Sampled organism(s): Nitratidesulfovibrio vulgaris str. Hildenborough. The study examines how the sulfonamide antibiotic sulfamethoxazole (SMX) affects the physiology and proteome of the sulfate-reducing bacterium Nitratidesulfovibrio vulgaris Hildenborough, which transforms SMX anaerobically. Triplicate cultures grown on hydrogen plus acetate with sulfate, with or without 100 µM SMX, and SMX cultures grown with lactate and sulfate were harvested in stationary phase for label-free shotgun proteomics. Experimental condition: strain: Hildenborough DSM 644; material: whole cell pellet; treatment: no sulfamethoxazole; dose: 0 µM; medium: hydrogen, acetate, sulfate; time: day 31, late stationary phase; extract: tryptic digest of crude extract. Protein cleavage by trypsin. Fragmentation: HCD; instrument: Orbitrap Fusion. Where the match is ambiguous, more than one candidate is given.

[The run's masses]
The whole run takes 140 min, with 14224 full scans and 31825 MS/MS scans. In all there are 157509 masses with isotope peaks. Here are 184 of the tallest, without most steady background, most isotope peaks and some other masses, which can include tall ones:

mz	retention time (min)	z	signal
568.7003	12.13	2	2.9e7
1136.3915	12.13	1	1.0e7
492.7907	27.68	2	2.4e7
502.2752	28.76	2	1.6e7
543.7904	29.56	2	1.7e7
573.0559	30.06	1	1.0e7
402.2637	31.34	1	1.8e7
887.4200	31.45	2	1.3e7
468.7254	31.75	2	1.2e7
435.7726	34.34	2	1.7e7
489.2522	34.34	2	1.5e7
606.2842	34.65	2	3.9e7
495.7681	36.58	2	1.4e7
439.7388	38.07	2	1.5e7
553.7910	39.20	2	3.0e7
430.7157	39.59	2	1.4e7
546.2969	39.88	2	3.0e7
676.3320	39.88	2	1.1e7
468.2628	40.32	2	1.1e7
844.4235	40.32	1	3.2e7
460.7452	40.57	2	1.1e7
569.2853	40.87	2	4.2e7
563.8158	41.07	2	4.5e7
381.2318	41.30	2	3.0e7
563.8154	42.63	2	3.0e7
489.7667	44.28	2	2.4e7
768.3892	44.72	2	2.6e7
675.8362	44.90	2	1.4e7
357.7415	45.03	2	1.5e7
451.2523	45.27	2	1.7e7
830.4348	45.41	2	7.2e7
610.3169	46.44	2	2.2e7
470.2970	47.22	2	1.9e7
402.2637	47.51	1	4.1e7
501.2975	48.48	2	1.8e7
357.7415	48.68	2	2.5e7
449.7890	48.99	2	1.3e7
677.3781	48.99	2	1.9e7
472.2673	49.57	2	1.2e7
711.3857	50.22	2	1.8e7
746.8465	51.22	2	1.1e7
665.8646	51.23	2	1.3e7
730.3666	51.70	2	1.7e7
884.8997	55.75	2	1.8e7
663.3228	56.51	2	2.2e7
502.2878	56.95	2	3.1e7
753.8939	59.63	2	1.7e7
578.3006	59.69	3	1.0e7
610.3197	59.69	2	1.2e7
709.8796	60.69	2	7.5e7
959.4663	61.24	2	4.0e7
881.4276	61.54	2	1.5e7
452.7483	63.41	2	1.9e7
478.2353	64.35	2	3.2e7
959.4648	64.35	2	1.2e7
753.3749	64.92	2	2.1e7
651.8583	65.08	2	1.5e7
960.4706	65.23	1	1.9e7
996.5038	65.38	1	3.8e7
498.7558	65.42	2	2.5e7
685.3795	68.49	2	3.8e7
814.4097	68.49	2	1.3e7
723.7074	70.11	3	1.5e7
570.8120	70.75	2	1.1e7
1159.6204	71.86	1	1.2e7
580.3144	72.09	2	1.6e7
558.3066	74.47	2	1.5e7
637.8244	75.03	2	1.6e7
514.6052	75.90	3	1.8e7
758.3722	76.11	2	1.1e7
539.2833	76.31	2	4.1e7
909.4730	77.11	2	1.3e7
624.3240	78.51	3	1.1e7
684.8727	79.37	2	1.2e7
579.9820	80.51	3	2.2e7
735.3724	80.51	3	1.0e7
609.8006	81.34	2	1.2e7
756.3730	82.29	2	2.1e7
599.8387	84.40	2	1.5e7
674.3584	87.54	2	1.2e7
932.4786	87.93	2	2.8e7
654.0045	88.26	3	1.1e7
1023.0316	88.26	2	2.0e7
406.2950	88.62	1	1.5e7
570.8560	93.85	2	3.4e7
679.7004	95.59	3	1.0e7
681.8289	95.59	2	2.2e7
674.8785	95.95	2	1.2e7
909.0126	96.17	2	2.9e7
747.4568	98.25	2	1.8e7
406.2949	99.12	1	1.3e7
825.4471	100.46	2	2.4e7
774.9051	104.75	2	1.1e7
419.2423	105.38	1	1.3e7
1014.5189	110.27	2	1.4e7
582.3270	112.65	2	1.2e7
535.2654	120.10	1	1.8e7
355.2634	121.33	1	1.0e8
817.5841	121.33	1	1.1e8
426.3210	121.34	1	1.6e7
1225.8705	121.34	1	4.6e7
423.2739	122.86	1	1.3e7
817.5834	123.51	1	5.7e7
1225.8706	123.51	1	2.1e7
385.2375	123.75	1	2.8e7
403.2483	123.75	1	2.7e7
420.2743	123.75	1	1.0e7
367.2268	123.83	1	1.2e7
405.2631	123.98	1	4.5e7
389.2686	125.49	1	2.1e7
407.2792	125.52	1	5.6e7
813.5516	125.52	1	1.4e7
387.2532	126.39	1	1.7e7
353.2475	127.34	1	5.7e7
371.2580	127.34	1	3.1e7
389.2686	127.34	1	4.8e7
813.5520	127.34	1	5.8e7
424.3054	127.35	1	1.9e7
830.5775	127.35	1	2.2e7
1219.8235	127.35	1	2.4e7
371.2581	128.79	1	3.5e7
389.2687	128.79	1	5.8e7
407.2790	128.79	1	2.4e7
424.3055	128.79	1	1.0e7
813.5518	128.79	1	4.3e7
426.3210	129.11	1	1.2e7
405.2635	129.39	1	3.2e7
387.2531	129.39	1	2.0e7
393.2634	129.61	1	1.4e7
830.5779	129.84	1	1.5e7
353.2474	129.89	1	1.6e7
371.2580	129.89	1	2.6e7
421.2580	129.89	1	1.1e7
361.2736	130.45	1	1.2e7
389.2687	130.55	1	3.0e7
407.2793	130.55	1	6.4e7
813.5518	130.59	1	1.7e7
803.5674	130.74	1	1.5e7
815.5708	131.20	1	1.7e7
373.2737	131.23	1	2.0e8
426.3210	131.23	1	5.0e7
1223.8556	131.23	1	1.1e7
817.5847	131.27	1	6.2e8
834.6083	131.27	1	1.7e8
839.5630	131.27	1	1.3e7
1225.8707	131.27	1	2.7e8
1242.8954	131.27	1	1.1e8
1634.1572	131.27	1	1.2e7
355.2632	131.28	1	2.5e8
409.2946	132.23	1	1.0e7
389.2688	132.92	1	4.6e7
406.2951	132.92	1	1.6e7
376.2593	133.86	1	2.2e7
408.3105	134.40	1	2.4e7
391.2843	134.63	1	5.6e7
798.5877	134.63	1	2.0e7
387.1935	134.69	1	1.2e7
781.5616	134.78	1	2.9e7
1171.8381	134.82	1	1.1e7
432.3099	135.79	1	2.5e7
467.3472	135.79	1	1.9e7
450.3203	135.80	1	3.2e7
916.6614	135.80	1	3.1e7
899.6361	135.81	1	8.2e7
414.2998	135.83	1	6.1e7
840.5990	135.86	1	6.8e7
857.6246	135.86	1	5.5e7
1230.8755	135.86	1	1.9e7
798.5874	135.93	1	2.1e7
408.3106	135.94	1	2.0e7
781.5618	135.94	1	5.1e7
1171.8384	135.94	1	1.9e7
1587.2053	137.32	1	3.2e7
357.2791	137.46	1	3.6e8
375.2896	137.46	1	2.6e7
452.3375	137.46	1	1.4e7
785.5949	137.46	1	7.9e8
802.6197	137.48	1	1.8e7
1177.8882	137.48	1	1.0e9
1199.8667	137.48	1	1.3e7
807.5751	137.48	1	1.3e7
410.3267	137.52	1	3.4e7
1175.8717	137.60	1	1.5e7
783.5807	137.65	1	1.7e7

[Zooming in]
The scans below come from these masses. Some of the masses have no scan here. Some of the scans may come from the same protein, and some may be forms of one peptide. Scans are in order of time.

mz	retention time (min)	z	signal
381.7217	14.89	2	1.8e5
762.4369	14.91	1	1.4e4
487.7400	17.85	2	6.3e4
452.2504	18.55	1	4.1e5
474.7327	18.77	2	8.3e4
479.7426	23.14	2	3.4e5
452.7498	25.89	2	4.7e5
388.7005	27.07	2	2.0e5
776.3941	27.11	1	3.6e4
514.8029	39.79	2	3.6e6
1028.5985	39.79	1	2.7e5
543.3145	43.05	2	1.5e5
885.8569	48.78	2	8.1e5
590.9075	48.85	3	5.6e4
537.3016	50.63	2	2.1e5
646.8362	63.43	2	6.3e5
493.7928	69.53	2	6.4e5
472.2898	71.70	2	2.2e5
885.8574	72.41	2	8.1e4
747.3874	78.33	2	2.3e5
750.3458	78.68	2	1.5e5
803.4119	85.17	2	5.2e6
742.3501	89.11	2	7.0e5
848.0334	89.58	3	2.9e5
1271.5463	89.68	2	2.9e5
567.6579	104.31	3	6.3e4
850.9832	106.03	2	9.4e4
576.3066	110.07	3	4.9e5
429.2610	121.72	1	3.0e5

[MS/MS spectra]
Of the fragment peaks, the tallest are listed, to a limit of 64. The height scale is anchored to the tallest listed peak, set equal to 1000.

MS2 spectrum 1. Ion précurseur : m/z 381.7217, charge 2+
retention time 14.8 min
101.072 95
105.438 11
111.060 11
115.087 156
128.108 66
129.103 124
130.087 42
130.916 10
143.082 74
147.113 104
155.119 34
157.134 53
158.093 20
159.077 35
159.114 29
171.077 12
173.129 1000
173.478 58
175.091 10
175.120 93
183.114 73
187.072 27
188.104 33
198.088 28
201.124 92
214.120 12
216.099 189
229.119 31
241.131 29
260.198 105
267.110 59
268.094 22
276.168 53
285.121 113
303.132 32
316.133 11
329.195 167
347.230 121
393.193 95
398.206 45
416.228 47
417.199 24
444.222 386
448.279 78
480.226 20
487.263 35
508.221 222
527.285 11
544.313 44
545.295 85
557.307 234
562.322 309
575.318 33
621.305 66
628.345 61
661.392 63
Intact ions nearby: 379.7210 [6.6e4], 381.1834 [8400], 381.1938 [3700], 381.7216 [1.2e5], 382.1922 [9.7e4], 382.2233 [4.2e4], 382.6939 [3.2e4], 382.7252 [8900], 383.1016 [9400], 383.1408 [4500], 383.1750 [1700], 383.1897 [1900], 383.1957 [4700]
Proposed peptide: TVNTSLK, very high
Peak identities:
mz,ion
147.113,y1
260.198,y2
347.230,y3
448.279,y4
562.322,y5
661.392,y6
201.124,b2
129.103,y1-H2O
130.087,y1-NH3
544.313,y5-H2O
545.295,y5-NH3
183.114,b2-H2O
398.206,b4-H2O
173.129,a2
188.104,int. NT-CO
198.088,int. NT-H2O
214.120,int. VN
216.099,int. NT
285.121,int. NTS-H2O
303.132,int. NTS

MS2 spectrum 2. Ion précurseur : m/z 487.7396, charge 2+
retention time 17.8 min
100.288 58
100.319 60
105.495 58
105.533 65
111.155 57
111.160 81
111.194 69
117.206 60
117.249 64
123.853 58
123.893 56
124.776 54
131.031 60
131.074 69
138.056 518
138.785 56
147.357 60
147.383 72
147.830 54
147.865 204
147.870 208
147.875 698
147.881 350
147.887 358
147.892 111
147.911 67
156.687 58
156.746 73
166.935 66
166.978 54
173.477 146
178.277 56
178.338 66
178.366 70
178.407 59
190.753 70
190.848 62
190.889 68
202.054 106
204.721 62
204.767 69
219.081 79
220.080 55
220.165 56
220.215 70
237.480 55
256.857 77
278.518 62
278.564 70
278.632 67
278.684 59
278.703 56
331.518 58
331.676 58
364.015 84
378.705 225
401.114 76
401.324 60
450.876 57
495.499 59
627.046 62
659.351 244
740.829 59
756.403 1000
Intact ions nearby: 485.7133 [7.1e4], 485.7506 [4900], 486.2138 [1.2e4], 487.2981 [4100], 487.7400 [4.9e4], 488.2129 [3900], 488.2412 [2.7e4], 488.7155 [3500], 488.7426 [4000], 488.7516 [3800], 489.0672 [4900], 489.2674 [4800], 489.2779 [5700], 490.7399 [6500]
Proposed peptide: AM(ox)PGGSSVPR, low
Peak identities:
mz,ion
659.351,y7
756.403,y8
378.705,y8++
219.081,b2

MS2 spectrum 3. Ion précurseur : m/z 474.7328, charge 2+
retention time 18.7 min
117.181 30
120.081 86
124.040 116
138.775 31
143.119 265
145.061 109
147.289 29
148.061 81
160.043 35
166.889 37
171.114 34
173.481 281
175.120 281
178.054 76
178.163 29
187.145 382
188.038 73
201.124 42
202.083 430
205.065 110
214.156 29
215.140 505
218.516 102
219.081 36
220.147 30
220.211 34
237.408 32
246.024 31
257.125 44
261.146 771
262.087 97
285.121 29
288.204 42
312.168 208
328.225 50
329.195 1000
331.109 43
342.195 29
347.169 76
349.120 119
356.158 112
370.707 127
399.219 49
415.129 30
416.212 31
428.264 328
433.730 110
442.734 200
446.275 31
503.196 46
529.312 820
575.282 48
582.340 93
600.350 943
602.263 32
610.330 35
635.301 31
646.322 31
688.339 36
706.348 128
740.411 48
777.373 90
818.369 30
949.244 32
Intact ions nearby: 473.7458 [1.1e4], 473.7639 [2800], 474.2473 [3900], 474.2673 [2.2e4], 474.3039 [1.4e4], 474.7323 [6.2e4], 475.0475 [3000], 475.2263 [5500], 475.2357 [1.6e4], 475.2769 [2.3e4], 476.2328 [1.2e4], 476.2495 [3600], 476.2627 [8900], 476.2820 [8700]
Proposed peptide: SGGM(ox)ATVPGR, very high
Peak identities:
mz,ion
175.120,y1
329.195,y3
428.264,y4
529.312,y5
600.350,y6
145.061,b2
202.083,b3
349.120,b4
312.168,y3-NH3
582.340,y6-H2O
740.411,y8-CH4SO
285.121,b4-CH4SO
331.109,b4-H2O
356.158,b5-CH4SO
503.196,b6-H2O
602.263,b7-H2O
442.734,parent-CH4SO++
201.124,int. TV
205.065,int. GM(ox)
219.081,int. M(ox)A
262.087,int. GGM(ox)

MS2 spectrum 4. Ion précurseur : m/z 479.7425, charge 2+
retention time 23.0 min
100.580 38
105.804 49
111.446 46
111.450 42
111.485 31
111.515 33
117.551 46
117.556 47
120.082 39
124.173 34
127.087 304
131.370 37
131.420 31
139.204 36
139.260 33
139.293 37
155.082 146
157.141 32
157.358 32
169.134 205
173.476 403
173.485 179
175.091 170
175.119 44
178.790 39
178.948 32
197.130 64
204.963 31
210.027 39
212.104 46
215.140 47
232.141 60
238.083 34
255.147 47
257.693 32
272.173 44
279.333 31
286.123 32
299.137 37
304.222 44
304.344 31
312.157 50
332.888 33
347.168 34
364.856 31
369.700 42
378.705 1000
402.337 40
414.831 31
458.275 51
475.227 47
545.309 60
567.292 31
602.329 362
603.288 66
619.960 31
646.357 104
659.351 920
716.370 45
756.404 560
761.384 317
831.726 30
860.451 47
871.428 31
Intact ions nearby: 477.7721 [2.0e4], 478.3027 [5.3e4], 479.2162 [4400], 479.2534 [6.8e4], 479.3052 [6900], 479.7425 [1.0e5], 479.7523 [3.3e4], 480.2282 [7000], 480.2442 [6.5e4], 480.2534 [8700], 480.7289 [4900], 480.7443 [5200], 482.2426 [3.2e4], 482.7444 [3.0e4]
Proposed peptide: AMPGGSSVPR, very high
Peak identities:
mz,ion
175.119,y1
272.173,y2
458.275,y4
545.309,y5
602.329,y6
659.351,y7
756.404,y8
378.705,y8++
255.147,y2-NH3
369.700,y8-H2O++
175.091,a2
127.087,int. PG-CO
155.082,int. PG
169.134,int. VP-CO
197.130,int. VP
212.104,int. PGG
286.123,int. MPG
299.137,int. PGGS

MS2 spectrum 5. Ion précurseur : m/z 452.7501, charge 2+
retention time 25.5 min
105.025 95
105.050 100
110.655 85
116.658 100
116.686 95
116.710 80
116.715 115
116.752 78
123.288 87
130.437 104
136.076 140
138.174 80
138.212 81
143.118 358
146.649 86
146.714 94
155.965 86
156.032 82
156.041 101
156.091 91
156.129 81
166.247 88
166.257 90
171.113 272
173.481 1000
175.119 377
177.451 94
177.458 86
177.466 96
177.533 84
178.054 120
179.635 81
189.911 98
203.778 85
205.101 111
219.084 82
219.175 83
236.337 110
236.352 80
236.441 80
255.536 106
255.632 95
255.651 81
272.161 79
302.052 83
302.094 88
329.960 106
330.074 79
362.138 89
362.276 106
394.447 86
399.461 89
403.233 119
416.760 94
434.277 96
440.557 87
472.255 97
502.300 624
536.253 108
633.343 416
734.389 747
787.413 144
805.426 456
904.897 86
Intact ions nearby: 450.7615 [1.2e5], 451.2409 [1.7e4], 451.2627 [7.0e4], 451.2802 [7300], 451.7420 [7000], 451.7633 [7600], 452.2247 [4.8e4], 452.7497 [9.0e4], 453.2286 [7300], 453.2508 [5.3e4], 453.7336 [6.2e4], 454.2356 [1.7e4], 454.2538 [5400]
Proposed peptide: VATMVVER, very high
Peak identities:
mz,ion
175.119,y1
403.233,y3
502.300,y4
633.343,y5
734.389,y6
805.426,y7
171.113,b2
272.161,b3
787.413,y7-H2O
143.118,a2

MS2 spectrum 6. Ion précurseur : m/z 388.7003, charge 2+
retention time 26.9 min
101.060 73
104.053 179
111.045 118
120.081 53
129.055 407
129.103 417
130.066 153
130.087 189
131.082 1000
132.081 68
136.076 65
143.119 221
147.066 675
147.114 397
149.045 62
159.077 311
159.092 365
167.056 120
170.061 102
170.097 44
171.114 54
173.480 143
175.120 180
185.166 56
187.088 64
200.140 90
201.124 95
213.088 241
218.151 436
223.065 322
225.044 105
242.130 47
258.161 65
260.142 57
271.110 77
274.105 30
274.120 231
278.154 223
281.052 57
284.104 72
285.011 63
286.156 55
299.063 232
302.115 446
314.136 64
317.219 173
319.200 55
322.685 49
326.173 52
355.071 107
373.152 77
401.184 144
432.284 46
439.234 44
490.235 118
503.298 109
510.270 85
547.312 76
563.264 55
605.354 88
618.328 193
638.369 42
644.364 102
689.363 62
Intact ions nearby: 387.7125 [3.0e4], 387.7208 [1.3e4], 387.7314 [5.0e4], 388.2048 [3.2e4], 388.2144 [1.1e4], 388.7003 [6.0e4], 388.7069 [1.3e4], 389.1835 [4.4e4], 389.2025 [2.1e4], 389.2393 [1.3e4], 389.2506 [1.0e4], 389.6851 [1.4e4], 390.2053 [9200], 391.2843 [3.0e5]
Proposed peptide: SADWVAK, very high
Peak identities:
mz,ion
147.114,y1
218.151,y2
317.219,y3
503.298,y4
618.328,y5
689.363,y6
159.077,b2
274.105,b3
129.103,y1-H2O
130.087,y1-NH3
200.140,y2-H2O
201.124,y2-NH3
131.082,a2
373.152,int. ADW
401.184,int. DWV
159.092,immonium W

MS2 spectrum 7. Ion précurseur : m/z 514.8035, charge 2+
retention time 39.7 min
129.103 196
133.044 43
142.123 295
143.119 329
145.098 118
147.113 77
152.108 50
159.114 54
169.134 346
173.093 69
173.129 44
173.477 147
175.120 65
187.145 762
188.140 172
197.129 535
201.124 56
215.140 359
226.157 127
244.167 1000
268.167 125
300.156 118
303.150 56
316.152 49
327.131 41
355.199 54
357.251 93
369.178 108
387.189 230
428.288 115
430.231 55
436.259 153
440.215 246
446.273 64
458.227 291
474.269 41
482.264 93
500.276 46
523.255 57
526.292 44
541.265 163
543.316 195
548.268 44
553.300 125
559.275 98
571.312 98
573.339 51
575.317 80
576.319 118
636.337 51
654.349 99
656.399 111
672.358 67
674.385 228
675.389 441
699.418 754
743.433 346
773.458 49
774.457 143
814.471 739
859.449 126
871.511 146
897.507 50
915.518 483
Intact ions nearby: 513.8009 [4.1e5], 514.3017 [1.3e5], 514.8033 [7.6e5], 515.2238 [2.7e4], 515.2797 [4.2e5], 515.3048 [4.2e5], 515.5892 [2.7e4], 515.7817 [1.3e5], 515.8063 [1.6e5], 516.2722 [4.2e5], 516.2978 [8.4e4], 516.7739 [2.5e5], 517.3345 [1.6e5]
Proposed peptide: ITASIDAIPK, very high
Peak identities:
mz,ion
147.113,y1
244.167,y2
357.251,y3
428.288,y4
543.316,y5
656.399,y6
743.433,y7
814.471,y8
915.518,y9
215.140,b2
672.358,b7
129.103,y1-H2O
226.157,y2-H2O
526.292,y5-NH3
897.507,y9-H2O
197.129,b2-H2O
268.167,b3-H2O
355.199,b4-H2O
654.349,b7-H2O
187.145,a2
145.098,int. TA-CO
173.093,int. TA
173.129,int. SI-CO
201.124,int. SI
300.156,int. IDA
316.152,int. SID
387.189,int. ASID

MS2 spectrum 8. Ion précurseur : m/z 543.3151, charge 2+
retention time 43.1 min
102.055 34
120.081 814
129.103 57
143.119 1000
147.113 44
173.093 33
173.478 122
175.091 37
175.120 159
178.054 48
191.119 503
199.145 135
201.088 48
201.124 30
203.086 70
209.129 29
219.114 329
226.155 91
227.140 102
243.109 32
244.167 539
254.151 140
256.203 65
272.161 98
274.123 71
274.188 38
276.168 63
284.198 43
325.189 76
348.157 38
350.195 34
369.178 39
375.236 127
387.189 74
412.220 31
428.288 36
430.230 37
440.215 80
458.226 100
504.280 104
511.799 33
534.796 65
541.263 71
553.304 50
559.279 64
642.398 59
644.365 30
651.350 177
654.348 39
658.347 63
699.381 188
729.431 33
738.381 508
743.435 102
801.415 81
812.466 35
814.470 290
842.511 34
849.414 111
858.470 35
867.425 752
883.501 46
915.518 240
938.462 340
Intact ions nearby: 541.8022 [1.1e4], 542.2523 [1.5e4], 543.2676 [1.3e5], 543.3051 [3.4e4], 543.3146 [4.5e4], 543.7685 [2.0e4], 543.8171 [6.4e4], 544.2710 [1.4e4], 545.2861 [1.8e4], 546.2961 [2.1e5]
Relative to scan 7, the neutral mass is about 57.02 Da heavier. Shared peaks include that scan's y1, y2, y4, y7, y8 and y9. Moved by the same mass: that scan's b2 to 272.161.
Proposed peptide: (cam)-ITASIDAIPK, high
Peak identities:
mz,ion
147.113,y1
244.167,y2
428.288,y4
743.435,y7
814.470,y8
915.518,y9
272.161,b2
430.230,b4
658.347,b6
129.103,y1-H2O
226.155,y2-H2O
227.140,y2-NH3
254.151,b2-H2O
325.189,b3-H2O
412.220,b4-H2O
143.119,a1
387.189,int. ASID

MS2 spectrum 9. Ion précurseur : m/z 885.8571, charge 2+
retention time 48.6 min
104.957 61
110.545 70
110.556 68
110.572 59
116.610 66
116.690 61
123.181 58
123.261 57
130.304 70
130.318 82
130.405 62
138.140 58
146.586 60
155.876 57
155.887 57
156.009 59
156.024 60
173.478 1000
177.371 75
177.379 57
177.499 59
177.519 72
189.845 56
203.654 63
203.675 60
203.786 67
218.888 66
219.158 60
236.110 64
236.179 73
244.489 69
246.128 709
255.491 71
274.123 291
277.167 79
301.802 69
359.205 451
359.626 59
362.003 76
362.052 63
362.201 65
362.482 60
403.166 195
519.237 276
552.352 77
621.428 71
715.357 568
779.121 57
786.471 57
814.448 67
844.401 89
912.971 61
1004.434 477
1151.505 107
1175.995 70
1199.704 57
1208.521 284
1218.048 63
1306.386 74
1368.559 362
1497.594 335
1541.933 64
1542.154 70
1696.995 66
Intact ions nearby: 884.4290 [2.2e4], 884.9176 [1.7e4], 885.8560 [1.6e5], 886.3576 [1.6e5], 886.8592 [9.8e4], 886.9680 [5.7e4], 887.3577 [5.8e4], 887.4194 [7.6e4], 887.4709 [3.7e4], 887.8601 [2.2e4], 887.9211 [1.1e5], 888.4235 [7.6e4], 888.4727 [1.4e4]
Proposed peptide: C(cam)IEC(cam)GFC(cam)EPVC(cam)PSR, very high
Peak identities:
mz,ion
359.205,y3
519.237,y4
715.357,y6
844.401,y7
1004.434,y8
1151.505,y9
1208.521,y10
1368.559,y11
1497.594,y12
274.123,b2
403.166,b3
246.128,a2

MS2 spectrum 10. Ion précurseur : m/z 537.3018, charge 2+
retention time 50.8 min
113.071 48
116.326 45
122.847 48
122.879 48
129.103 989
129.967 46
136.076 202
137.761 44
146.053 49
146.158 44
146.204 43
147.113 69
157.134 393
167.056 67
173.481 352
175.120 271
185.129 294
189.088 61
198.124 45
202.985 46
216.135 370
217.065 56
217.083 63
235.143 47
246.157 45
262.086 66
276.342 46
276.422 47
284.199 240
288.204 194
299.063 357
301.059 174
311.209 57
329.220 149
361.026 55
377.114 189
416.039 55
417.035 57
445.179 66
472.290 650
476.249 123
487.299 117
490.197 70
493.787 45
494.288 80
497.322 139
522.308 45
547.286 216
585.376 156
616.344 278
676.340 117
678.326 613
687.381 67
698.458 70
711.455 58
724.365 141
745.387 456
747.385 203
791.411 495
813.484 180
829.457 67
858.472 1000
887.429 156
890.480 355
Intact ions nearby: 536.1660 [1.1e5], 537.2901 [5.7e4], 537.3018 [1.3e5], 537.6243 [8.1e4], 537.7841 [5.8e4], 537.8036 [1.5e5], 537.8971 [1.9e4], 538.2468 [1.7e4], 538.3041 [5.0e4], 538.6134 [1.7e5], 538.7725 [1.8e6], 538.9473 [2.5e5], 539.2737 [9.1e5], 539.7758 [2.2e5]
Proposed peptide: SKLEEQIAR, very high
Peak identities:
mz,ion
175.120,y1
246.157,y2
487.299,y4
616.344,y5
745.387,y6
858.472,y7
493.787,y8++
216.135,b2
329.220,b3
198.124,b2-H2O
311.209,b3-H2O
Probably co-isolated: AIVLMAEATR (2+), giving b2 185.129, b3 284.199, y4 476.249, y5 547.286, y6 678.326, y7 791.411, y8 890.480

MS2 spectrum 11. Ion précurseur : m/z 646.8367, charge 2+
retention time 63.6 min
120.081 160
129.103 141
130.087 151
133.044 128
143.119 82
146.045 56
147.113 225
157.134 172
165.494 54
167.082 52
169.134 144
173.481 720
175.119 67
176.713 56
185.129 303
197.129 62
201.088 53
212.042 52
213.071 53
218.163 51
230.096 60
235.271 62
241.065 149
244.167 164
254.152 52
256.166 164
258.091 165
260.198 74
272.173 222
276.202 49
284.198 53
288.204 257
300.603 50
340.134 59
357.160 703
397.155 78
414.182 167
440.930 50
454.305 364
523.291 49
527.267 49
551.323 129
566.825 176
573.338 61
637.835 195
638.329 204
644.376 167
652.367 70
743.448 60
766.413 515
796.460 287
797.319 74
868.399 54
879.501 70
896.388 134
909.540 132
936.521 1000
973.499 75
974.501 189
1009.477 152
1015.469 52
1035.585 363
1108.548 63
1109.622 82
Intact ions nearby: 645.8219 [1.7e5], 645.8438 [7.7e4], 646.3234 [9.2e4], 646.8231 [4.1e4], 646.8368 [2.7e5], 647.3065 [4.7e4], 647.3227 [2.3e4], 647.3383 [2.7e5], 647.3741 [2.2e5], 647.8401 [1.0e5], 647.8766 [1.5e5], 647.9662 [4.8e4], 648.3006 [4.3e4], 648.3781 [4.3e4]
Proposed peptide: C(cam)PVGINTGSFIK, very high
Peak identities:
mz,ion
147.113,y1
260.198,y2
551.323,y5
652.367,y6
766.413,y7
879.501,y8
936.521,y9
1035.585,y10
566.825,y11++
258.091,b2
357.160,b3
414.182,b4
527.267,b5
129.103,y1-H2O
130.087,y1-NH3
868.399,b9-H2O
1015.469,b10-H2O
133.044,a1
230.096,a2
637.835,parent-H2O++
638.329,parent-NH3++
169.134,int. PV-CO
197.129,int. PV
254.152,int. PVG
120.081,immonium F
Probably co-isolated: IAAELGDAVPLPK (2+), giving b2 185.129, y2 244.167, b3 256.166, y4 454.305, y8 796.460, y9 909.540, y11 1109.622

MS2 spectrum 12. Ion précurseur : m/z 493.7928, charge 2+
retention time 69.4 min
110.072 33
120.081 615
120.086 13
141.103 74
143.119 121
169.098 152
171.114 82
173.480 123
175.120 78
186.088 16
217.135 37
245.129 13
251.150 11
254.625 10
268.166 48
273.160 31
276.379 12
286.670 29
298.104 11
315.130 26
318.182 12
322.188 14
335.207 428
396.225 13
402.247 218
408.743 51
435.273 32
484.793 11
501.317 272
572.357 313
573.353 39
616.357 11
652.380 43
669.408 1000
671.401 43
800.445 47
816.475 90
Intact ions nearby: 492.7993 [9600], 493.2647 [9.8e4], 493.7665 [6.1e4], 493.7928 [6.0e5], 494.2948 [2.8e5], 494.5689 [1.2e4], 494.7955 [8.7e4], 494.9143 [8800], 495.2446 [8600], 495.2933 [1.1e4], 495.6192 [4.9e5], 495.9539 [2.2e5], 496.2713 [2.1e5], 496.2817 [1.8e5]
Proposed peptide: GLFPAVGAVR, very high
Peak identities:
mz,ion
175.120,y1
402.247,y4
501.317,y5
572.357,y6
669.408,y7
335.207,y7++
816.475,y8
408.743,y8++
171.114,b2
318.182,b3
652.380,y7-NH3
143.119,a2
484.793,parent-H2O++
141.103,int. PA-CO
169.098,int. PA
217.135,int. FP-CO
245.129,int. FP
268.166,int. PAV
396.225,int. PAVGA
120.081,immonium F

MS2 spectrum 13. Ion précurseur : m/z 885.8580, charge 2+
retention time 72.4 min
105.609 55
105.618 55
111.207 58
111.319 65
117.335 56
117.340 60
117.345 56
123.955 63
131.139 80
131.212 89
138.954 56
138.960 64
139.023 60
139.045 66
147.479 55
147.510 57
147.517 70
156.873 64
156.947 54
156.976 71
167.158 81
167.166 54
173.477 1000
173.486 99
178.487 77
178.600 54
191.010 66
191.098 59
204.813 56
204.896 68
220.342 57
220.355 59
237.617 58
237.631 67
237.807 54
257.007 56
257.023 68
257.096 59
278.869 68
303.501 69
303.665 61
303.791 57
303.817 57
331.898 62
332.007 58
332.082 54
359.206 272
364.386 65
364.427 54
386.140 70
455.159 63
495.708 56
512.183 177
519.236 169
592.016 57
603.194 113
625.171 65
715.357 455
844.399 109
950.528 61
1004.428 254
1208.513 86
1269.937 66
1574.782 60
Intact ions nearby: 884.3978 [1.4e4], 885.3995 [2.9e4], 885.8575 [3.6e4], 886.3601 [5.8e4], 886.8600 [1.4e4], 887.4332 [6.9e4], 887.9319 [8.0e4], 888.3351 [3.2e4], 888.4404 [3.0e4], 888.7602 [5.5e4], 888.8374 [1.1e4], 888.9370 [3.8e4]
Same precursor as scan 9, but 24 min later. Shared peaks include that scan's y3, y4, y6, y7, y8 and y10.
Proposed peptide: C(cam)IEC(cam)GFC(cam)EPVC(cam)PSR, high
Peak identities:
mz,ion
359.206,y3
519.236,y4
715.357,y6
844.399,y7
1004.428,y8
1208.513,y10

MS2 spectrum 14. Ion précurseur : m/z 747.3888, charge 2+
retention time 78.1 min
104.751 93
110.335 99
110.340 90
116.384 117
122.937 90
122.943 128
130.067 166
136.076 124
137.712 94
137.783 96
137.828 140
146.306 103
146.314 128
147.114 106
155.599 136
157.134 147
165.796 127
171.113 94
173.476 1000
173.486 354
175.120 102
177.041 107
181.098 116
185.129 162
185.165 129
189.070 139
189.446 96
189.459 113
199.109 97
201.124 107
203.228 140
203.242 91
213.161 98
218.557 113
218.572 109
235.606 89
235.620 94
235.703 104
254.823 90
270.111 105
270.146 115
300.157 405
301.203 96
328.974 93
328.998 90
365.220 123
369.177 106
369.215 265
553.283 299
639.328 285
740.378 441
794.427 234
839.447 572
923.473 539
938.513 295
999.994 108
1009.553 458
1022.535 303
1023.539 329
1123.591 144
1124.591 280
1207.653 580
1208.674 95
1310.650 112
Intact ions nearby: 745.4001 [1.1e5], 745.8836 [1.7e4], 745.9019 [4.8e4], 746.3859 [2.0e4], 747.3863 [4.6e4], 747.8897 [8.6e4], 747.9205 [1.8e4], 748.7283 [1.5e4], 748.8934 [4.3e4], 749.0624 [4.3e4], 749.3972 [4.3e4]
Proposed peptide: LADATVELQGMFAK, very high
Peak identities:
mz,ion
147.114,y1
365.220,y3
553.283,y5
794.427,y7
923.473,y8
1022.535,y9
1123.591,y10
185.129,b2
300.157,b3
201.124,y2-NH3
157.134,a2
1023.539,y9 iso1
Probably co-isolated: MGVPTAVVTPFYGR (2+), giving y1 175.120, b2 189.070, y5 639.328, y6 740.378, y7 839.447, y8 938.513, y9 1009.553, y11 1207.653

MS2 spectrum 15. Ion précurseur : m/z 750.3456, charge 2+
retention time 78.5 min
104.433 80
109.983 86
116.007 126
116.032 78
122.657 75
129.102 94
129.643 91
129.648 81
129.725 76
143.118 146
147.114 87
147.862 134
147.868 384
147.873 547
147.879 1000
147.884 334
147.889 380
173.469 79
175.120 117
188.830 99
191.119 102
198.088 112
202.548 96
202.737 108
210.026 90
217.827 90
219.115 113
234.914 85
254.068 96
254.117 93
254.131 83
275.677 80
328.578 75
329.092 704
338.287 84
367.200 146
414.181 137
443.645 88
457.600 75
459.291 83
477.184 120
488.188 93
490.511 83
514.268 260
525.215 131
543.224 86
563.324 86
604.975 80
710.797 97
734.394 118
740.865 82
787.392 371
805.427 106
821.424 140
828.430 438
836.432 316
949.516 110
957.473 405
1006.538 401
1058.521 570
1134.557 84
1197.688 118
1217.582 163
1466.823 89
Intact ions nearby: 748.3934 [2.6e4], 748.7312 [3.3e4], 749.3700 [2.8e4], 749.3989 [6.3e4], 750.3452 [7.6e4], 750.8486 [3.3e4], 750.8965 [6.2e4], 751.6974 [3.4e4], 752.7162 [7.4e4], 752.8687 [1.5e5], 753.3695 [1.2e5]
Compared with scan 5, this peptide measures about 595.19 Da heavier. The peaks in common include that scan's y1, y6 and y7.
Proposed peptide: AFM(ox)DDVATMVVER, high
Peak identities:
mz,ion
175.120,y1
734.394,y6
805.427,y7
1134.557,y10
219.115,b2
191.119,a2

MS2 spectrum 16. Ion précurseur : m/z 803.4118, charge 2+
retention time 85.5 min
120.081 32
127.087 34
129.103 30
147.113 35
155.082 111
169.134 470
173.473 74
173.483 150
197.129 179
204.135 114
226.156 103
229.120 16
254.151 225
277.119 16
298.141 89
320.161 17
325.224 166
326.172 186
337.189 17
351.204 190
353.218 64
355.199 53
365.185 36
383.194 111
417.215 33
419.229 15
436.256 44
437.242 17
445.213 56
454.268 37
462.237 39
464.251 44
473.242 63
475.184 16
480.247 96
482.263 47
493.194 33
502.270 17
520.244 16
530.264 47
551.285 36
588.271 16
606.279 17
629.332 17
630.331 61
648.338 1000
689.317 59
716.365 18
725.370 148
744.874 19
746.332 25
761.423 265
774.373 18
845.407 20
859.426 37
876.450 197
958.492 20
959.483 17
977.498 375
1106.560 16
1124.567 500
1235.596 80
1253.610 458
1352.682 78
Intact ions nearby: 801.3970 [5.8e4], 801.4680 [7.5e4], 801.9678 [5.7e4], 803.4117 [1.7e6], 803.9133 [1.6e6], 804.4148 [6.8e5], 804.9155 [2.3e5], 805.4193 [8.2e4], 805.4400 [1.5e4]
Proposed peptide: VGPVEFTDIPAEFGK, very high
Peak identities:
mz,ion
147.113,y1
204.135,y2
351.204,y3
480.247,y4
551.285,y5
648.338,y6
761.423,y7
876.450,y8
977.498,y9
1124.567,y10
1253.610,y11
1352.682,y12
725.370,y13++
254.151,b3
353.218,b4
482.263,b5
629.332,b6
845.407,b8
958.492,b9
462.237,y4-H2O
630.331,y6-H2O
859.426,y8-NH3
959.483,y9-H2O
1106.560,y10-H2O
1235.596,y11-H2O
716.365,y13-H2O++
744.874,y14-H2O++
464.251,b5-H2O
129.103,a2
226.156,a3
325.224,a4
454.268,a5
127.087,int. GP-CO
155.082,int. GP
169.134,int. PV-CO
197.129,int. PV
229.120,int. VE
277.119,int. EF
298.141,int. PAE
326.172,int. PVE
383.194,int. GPVE
445.213,int. PAEF
473.242,int. PVEF
493.194,int. EFTD
689.317,int. PVEFTD
120.081,immonium F

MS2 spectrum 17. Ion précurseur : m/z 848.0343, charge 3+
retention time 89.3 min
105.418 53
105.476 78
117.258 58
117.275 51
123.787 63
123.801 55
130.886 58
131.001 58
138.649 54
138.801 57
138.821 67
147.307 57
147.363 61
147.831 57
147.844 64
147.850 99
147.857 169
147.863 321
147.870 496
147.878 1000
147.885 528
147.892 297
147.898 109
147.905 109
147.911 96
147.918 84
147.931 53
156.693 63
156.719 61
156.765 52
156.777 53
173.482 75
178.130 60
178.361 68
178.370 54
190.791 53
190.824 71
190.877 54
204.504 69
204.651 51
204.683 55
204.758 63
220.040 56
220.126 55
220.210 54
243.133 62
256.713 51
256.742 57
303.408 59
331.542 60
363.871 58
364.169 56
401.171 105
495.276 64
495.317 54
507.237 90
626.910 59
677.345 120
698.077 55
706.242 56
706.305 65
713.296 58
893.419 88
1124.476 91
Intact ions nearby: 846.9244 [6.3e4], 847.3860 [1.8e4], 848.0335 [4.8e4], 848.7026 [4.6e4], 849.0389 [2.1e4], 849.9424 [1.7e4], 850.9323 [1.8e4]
Proposed peptide: ELFSGYGYLGDDTC(cam)ATDGLC(cam)ATR, low
Peak identities:
mz,ion
507.237,y4
677.345,y6
893.419,y8
1124.476,y10
243.133,b2

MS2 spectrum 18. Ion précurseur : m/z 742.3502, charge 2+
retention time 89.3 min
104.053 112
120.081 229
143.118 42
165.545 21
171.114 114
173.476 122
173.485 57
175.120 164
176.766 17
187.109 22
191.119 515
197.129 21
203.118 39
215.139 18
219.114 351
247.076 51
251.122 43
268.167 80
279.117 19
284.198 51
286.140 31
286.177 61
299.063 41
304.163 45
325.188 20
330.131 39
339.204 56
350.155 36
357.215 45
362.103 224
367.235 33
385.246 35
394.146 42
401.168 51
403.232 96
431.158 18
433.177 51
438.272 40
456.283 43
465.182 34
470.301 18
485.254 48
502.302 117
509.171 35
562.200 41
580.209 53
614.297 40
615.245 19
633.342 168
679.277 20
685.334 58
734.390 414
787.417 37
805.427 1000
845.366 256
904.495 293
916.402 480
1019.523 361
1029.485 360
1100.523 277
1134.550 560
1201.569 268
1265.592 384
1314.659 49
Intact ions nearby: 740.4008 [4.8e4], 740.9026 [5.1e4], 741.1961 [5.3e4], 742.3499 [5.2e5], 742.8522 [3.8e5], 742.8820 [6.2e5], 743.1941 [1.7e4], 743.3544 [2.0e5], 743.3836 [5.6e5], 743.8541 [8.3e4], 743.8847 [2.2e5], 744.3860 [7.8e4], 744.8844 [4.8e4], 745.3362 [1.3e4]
Relative to scan 15, this peptide measures about 15.99 Da lighter. Shared peaks include scan 15's b2, y1, y6, y7 and y10.
Proposed peptide: AFMDDVATMVVER, very high
Peak identities:
mz,ion
175.120,y1
304.163,y2
403.232,y3
502.302,y4
633.342,y5
734.390,y6
805.427,y7
904.495,y8
1019.523,y9
1134.550,y10
1265.592,y11
219.114,b2
350.155,b3
465.182,b4
580.209,b5
679.277,b6
787.417,y7-H2O
562.200,b5-H2O
191.119,a2
247.076,int. MD
251.122,int. FM-CO
279.117,int. FM
286.140,int. DVA
330.131,int. DDV
362.103,int. MDD
394.146,int. FMD
401.168,int. DDVA
509.171,int. FMDD
104.053,immonium M
120.081,immonium F
Probably co-isolated: VALTALAC(cam)AEYFR (2+), giving b2 171.114, b3 284.198, b4 385.246, b5 456.283, y3 485.254, y4 614.297, y5 685.334, y6 845.366, y7 916.402, y8 1029.485, y9 1100.523, y10 1201.569, y11 1314.659

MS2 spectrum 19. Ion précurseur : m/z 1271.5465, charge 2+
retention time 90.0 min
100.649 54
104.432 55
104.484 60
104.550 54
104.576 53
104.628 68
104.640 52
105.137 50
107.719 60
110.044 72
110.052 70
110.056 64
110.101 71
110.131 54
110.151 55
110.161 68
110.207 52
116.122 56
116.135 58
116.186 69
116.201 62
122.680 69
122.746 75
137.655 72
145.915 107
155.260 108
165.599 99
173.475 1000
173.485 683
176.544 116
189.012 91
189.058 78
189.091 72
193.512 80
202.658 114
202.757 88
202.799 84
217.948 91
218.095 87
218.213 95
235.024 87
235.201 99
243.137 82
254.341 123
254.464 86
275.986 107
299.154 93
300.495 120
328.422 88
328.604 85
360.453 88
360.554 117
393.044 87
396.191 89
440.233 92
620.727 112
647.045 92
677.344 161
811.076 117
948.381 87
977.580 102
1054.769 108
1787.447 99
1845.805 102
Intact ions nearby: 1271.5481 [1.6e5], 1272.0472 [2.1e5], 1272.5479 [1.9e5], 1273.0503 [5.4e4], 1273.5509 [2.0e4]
Proposed peptide: ELFSGYGYLGDDTC(cam)ATDGLC(cam)ATR, low
Peak identities:
mz,ion
677.344,y6
1845.805,y17
243.137,b2

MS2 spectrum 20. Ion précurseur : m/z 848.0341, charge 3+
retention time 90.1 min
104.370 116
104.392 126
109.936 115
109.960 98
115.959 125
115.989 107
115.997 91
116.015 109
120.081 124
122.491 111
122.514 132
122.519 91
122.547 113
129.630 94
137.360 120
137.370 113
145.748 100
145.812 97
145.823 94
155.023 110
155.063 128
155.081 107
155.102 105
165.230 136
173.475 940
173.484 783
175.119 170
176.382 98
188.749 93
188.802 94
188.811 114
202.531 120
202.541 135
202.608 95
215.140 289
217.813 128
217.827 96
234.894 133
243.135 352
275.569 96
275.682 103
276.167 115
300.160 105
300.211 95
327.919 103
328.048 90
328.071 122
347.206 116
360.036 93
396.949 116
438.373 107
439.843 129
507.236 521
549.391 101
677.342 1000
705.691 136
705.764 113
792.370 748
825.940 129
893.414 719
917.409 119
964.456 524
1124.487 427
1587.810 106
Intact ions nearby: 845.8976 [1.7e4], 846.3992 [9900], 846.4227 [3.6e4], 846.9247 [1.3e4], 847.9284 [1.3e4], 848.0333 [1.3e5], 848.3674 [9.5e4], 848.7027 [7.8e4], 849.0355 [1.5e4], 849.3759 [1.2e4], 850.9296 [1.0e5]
Proposed peptide: ELFSGYGYLGDDTC(cam)ATDGLC(cam)ATR, very high
Peak identities:
mz,ion
175.119,y1
276.167,y2
347.206,y3
507.236,y4
677.342,y6
792.370,y7
893.414,y8
964.456,y9
1124.487,y10
243.135,b2
917.409,b8
215.140,a2
120.081,immonium F

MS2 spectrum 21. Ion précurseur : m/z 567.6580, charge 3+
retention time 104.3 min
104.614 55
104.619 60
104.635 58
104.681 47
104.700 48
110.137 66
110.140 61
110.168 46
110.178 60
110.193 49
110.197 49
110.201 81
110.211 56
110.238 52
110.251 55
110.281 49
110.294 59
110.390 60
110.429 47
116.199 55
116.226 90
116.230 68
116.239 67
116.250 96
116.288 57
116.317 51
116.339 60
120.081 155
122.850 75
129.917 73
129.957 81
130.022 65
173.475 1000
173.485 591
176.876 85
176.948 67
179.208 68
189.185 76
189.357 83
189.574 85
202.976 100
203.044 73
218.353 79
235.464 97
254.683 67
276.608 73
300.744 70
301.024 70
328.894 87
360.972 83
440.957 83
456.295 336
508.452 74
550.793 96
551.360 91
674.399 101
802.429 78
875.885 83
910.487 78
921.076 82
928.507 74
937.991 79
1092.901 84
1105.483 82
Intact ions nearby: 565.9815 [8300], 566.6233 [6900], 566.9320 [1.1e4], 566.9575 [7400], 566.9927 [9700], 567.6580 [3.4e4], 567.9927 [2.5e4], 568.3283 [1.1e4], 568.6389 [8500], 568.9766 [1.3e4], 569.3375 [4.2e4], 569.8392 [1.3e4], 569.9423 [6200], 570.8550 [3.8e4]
Proposed peptide: VGTTVIIEDVAFPIAR, low
Peak identities:
mz,ion
456.295,y4
674.399,y6
928.507,b9
910.487,b9-H2O
120.081,immonium F

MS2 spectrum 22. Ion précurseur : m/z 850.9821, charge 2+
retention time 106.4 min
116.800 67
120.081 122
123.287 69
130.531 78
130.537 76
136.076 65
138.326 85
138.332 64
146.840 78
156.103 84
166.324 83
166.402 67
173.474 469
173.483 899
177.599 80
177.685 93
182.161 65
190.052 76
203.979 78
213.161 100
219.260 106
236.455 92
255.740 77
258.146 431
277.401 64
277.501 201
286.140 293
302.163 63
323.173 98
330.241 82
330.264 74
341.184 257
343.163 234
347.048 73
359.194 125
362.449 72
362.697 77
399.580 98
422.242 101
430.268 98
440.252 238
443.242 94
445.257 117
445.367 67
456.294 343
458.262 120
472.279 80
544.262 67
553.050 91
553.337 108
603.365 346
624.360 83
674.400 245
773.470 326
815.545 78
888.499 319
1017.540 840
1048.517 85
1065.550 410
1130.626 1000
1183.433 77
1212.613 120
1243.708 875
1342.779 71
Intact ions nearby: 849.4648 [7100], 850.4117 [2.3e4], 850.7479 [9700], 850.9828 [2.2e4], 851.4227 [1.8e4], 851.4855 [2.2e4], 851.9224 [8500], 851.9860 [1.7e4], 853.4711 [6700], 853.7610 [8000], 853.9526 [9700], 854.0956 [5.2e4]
Proposed peptide: VGTTVIIEDVAFPIAR, very high
Peak identities:
mz,ion
456.294,y4
603.365,y5
674.400,y6
773.470,y7
888.499,y8
1017.540,y9
1130.626,y10
1243.708,y11
1342.779,y12
258.146,b3
359.194,b4
458.262,b5
341.184,b4-H2O
440.252,b5-H2O
553.337,b6-H2O
430.268,a5
213.161,int. VI
286.140,int. DVA
120.081,immonium F

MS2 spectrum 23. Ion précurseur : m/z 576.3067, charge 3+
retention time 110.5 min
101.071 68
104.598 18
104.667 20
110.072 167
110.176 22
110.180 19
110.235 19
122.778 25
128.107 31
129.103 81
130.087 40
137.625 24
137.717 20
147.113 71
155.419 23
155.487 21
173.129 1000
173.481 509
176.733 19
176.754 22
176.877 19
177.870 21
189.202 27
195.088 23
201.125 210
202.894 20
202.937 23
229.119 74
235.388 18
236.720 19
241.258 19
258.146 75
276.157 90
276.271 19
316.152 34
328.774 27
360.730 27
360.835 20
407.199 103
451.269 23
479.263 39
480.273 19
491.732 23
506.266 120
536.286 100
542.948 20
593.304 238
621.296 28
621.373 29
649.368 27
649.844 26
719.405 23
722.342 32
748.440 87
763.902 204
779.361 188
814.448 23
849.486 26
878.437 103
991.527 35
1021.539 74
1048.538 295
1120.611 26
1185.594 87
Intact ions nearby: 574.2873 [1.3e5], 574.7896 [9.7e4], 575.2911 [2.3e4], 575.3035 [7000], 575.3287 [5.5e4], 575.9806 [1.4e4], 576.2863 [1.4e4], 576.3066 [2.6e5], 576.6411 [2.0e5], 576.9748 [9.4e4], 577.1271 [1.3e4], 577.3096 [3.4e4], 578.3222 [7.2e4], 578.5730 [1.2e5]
Proposed peptide: TVDLLHGLVGTDVMEK, very high
Peak identities:
mz,ion
147.113,y1
276.157,y2
407.199,y3
506.266,y4
621.296,y5
722.342,y6
779.361,y7
878.437,y8
991.527,y9
1048.538,y10
1185.594,y11
593.304,y11++
649.844,y12++
763.902,y14++
201.125,b2
316.152,b3
849.486,b8
129.103,y1-H2O
130.087,y1-NH3
258.146,y2-H2O
173.129,a2
195.088,int. HG
229.119,int. DL
479.263,int. DLLH
110.072,immonium H

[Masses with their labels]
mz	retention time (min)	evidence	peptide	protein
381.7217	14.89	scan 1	TVNTSLK	D-lactate dehydrogenase (cytochrome) (Q72FG1)
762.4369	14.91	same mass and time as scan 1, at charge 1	TVNTSLK	D-lactate dehydrogenase (cytochrome) (Q72FG1)
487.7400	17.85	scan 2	AM(ox)PGGSSVPR (uncertain)	D-lactate dehydrogenase (cytochrome) (Q72FG1), if the peptide is right
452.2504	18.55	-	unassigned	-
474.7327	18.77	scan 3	SGGM(ox)ATVPGR	D-lactate dehydrogenase (cytochrome) (Q72FG1)
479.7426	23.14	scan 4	AMPGGSSVPR	D-lactate dehydrogenase (cytochrome) (Q72FG1)
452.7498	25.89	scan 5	VATMVVER	D-lactate dehydrogenase (cytochrome) (Q72FG1)
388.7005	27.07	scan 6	SADWVAK	D-lactate dehydrogenase (cytochrome) (Q72FG1)
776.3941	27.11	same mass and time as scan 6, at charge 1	SADWVAK	D-lactate dehydrogenase (cytochrome) (Q72FG1)
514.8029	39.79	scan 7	ITASIDAIPK	D-lactate dehydrogenase (cytochrome) (Q72FG1)
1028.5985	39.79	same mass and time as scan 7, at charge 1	ITASIDAIPK	D-lactate dehydrogenase (cytochrome) (Q72FG1)
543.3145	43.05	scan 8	(cam)-ITASIDAIPK	D-lactate dehydrogenase (cytochrome) (Q72FG1)
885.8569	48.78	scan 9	C(cam)IEC(cam)GFC(cam)EPVC(cam)PSR	D-lactate dehydrogenase (cytochrome) (Q72FG1)
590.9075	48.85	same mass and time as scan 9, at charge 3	C(cam)IEC(cam)GFC(cam)EPVC(cam)PSR	D-lactate dehydrogenase (cytochrome) (Q72FG1)
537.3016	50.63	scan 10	SKLEEQIAR	D-lactate dehydrogenase (cytochrome) (Q72FG1)
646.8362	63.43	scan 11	C(cam)PVGINTGSFIK	D-lactate dehydrogenase (cytochrome) (Q72FG1)
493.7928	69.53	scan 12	GLFPAVGAVR	D-lactate dehydrogenase (cytochrome) (Q72FG1)
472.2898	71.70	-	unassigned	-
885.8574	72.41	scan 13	C(cam)IEC(cam)GFC(cam)EPVC(cam)PSR	D-lactate dehydrogenase (cytochrome) (Q72FG1)
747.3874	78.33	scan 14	LADATVELQGMFAK	D-lactate dehydrogenase (cytochrome) (Q72FG1)
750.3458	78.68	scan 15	AFM(ox)DDVATMVVER	D-lactate dehydrogenase (cytochrome) (Q72FG1)
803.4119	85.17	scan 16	VGPVEFTDIPAEFGK	D-lactate dehydrogenase (cytochrome) (Q72FG1)
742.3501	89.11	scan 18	AFMDDVATMVVER	D-lactate dehydrogenase (cytochrome) (Q72FG1)
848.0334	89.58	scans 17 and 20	ELFSGYGYLGDDTC(cam)ATDGLC(cam)ATR	D-lactate dehydrogenase (cytochrome) (Q72FG1)
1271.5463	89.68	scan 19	ELFSGYGYLGDDTC(cam)ATDGLC(cam)ATR (uncertain)	D-lactate dehydrogenase (cytochrome) (Q72FG1), if the peptide is right
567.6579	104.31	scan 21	VGTTVIIEDVAFPIAR (uncertain)	D-lactate dehydrogenase (cytochrome) (Q72FG1), if the peptide is right
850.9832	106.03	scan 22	VGTTVIIEDVAFPIAR	D-lactate dehydrogenase (cytochrome) (Q72FG1)
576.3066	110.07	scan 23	TVDLLHGLVGTDVMEK	D-lactate dehydrogenase (cytochrome) (Q72FG1)
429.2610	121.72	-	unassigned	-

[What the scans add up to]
- Scans 1, 3, 4, 5, 6, 7, 8, 9, 10, 11, 12, 13, 14, 15, 16, 18, 20, 22 and 23: 16 peptides of D-lactate dehydrogenase (cytochrome) (DVU_0253, Q72FG1). These scans cover residues 340-373, 380-389, 391-420, 456-468, 542-555, 586-620, 634-640, 648-670 and 689-708 of its 941 residues. Scans 2, 17, 19 and 21 may belong here too.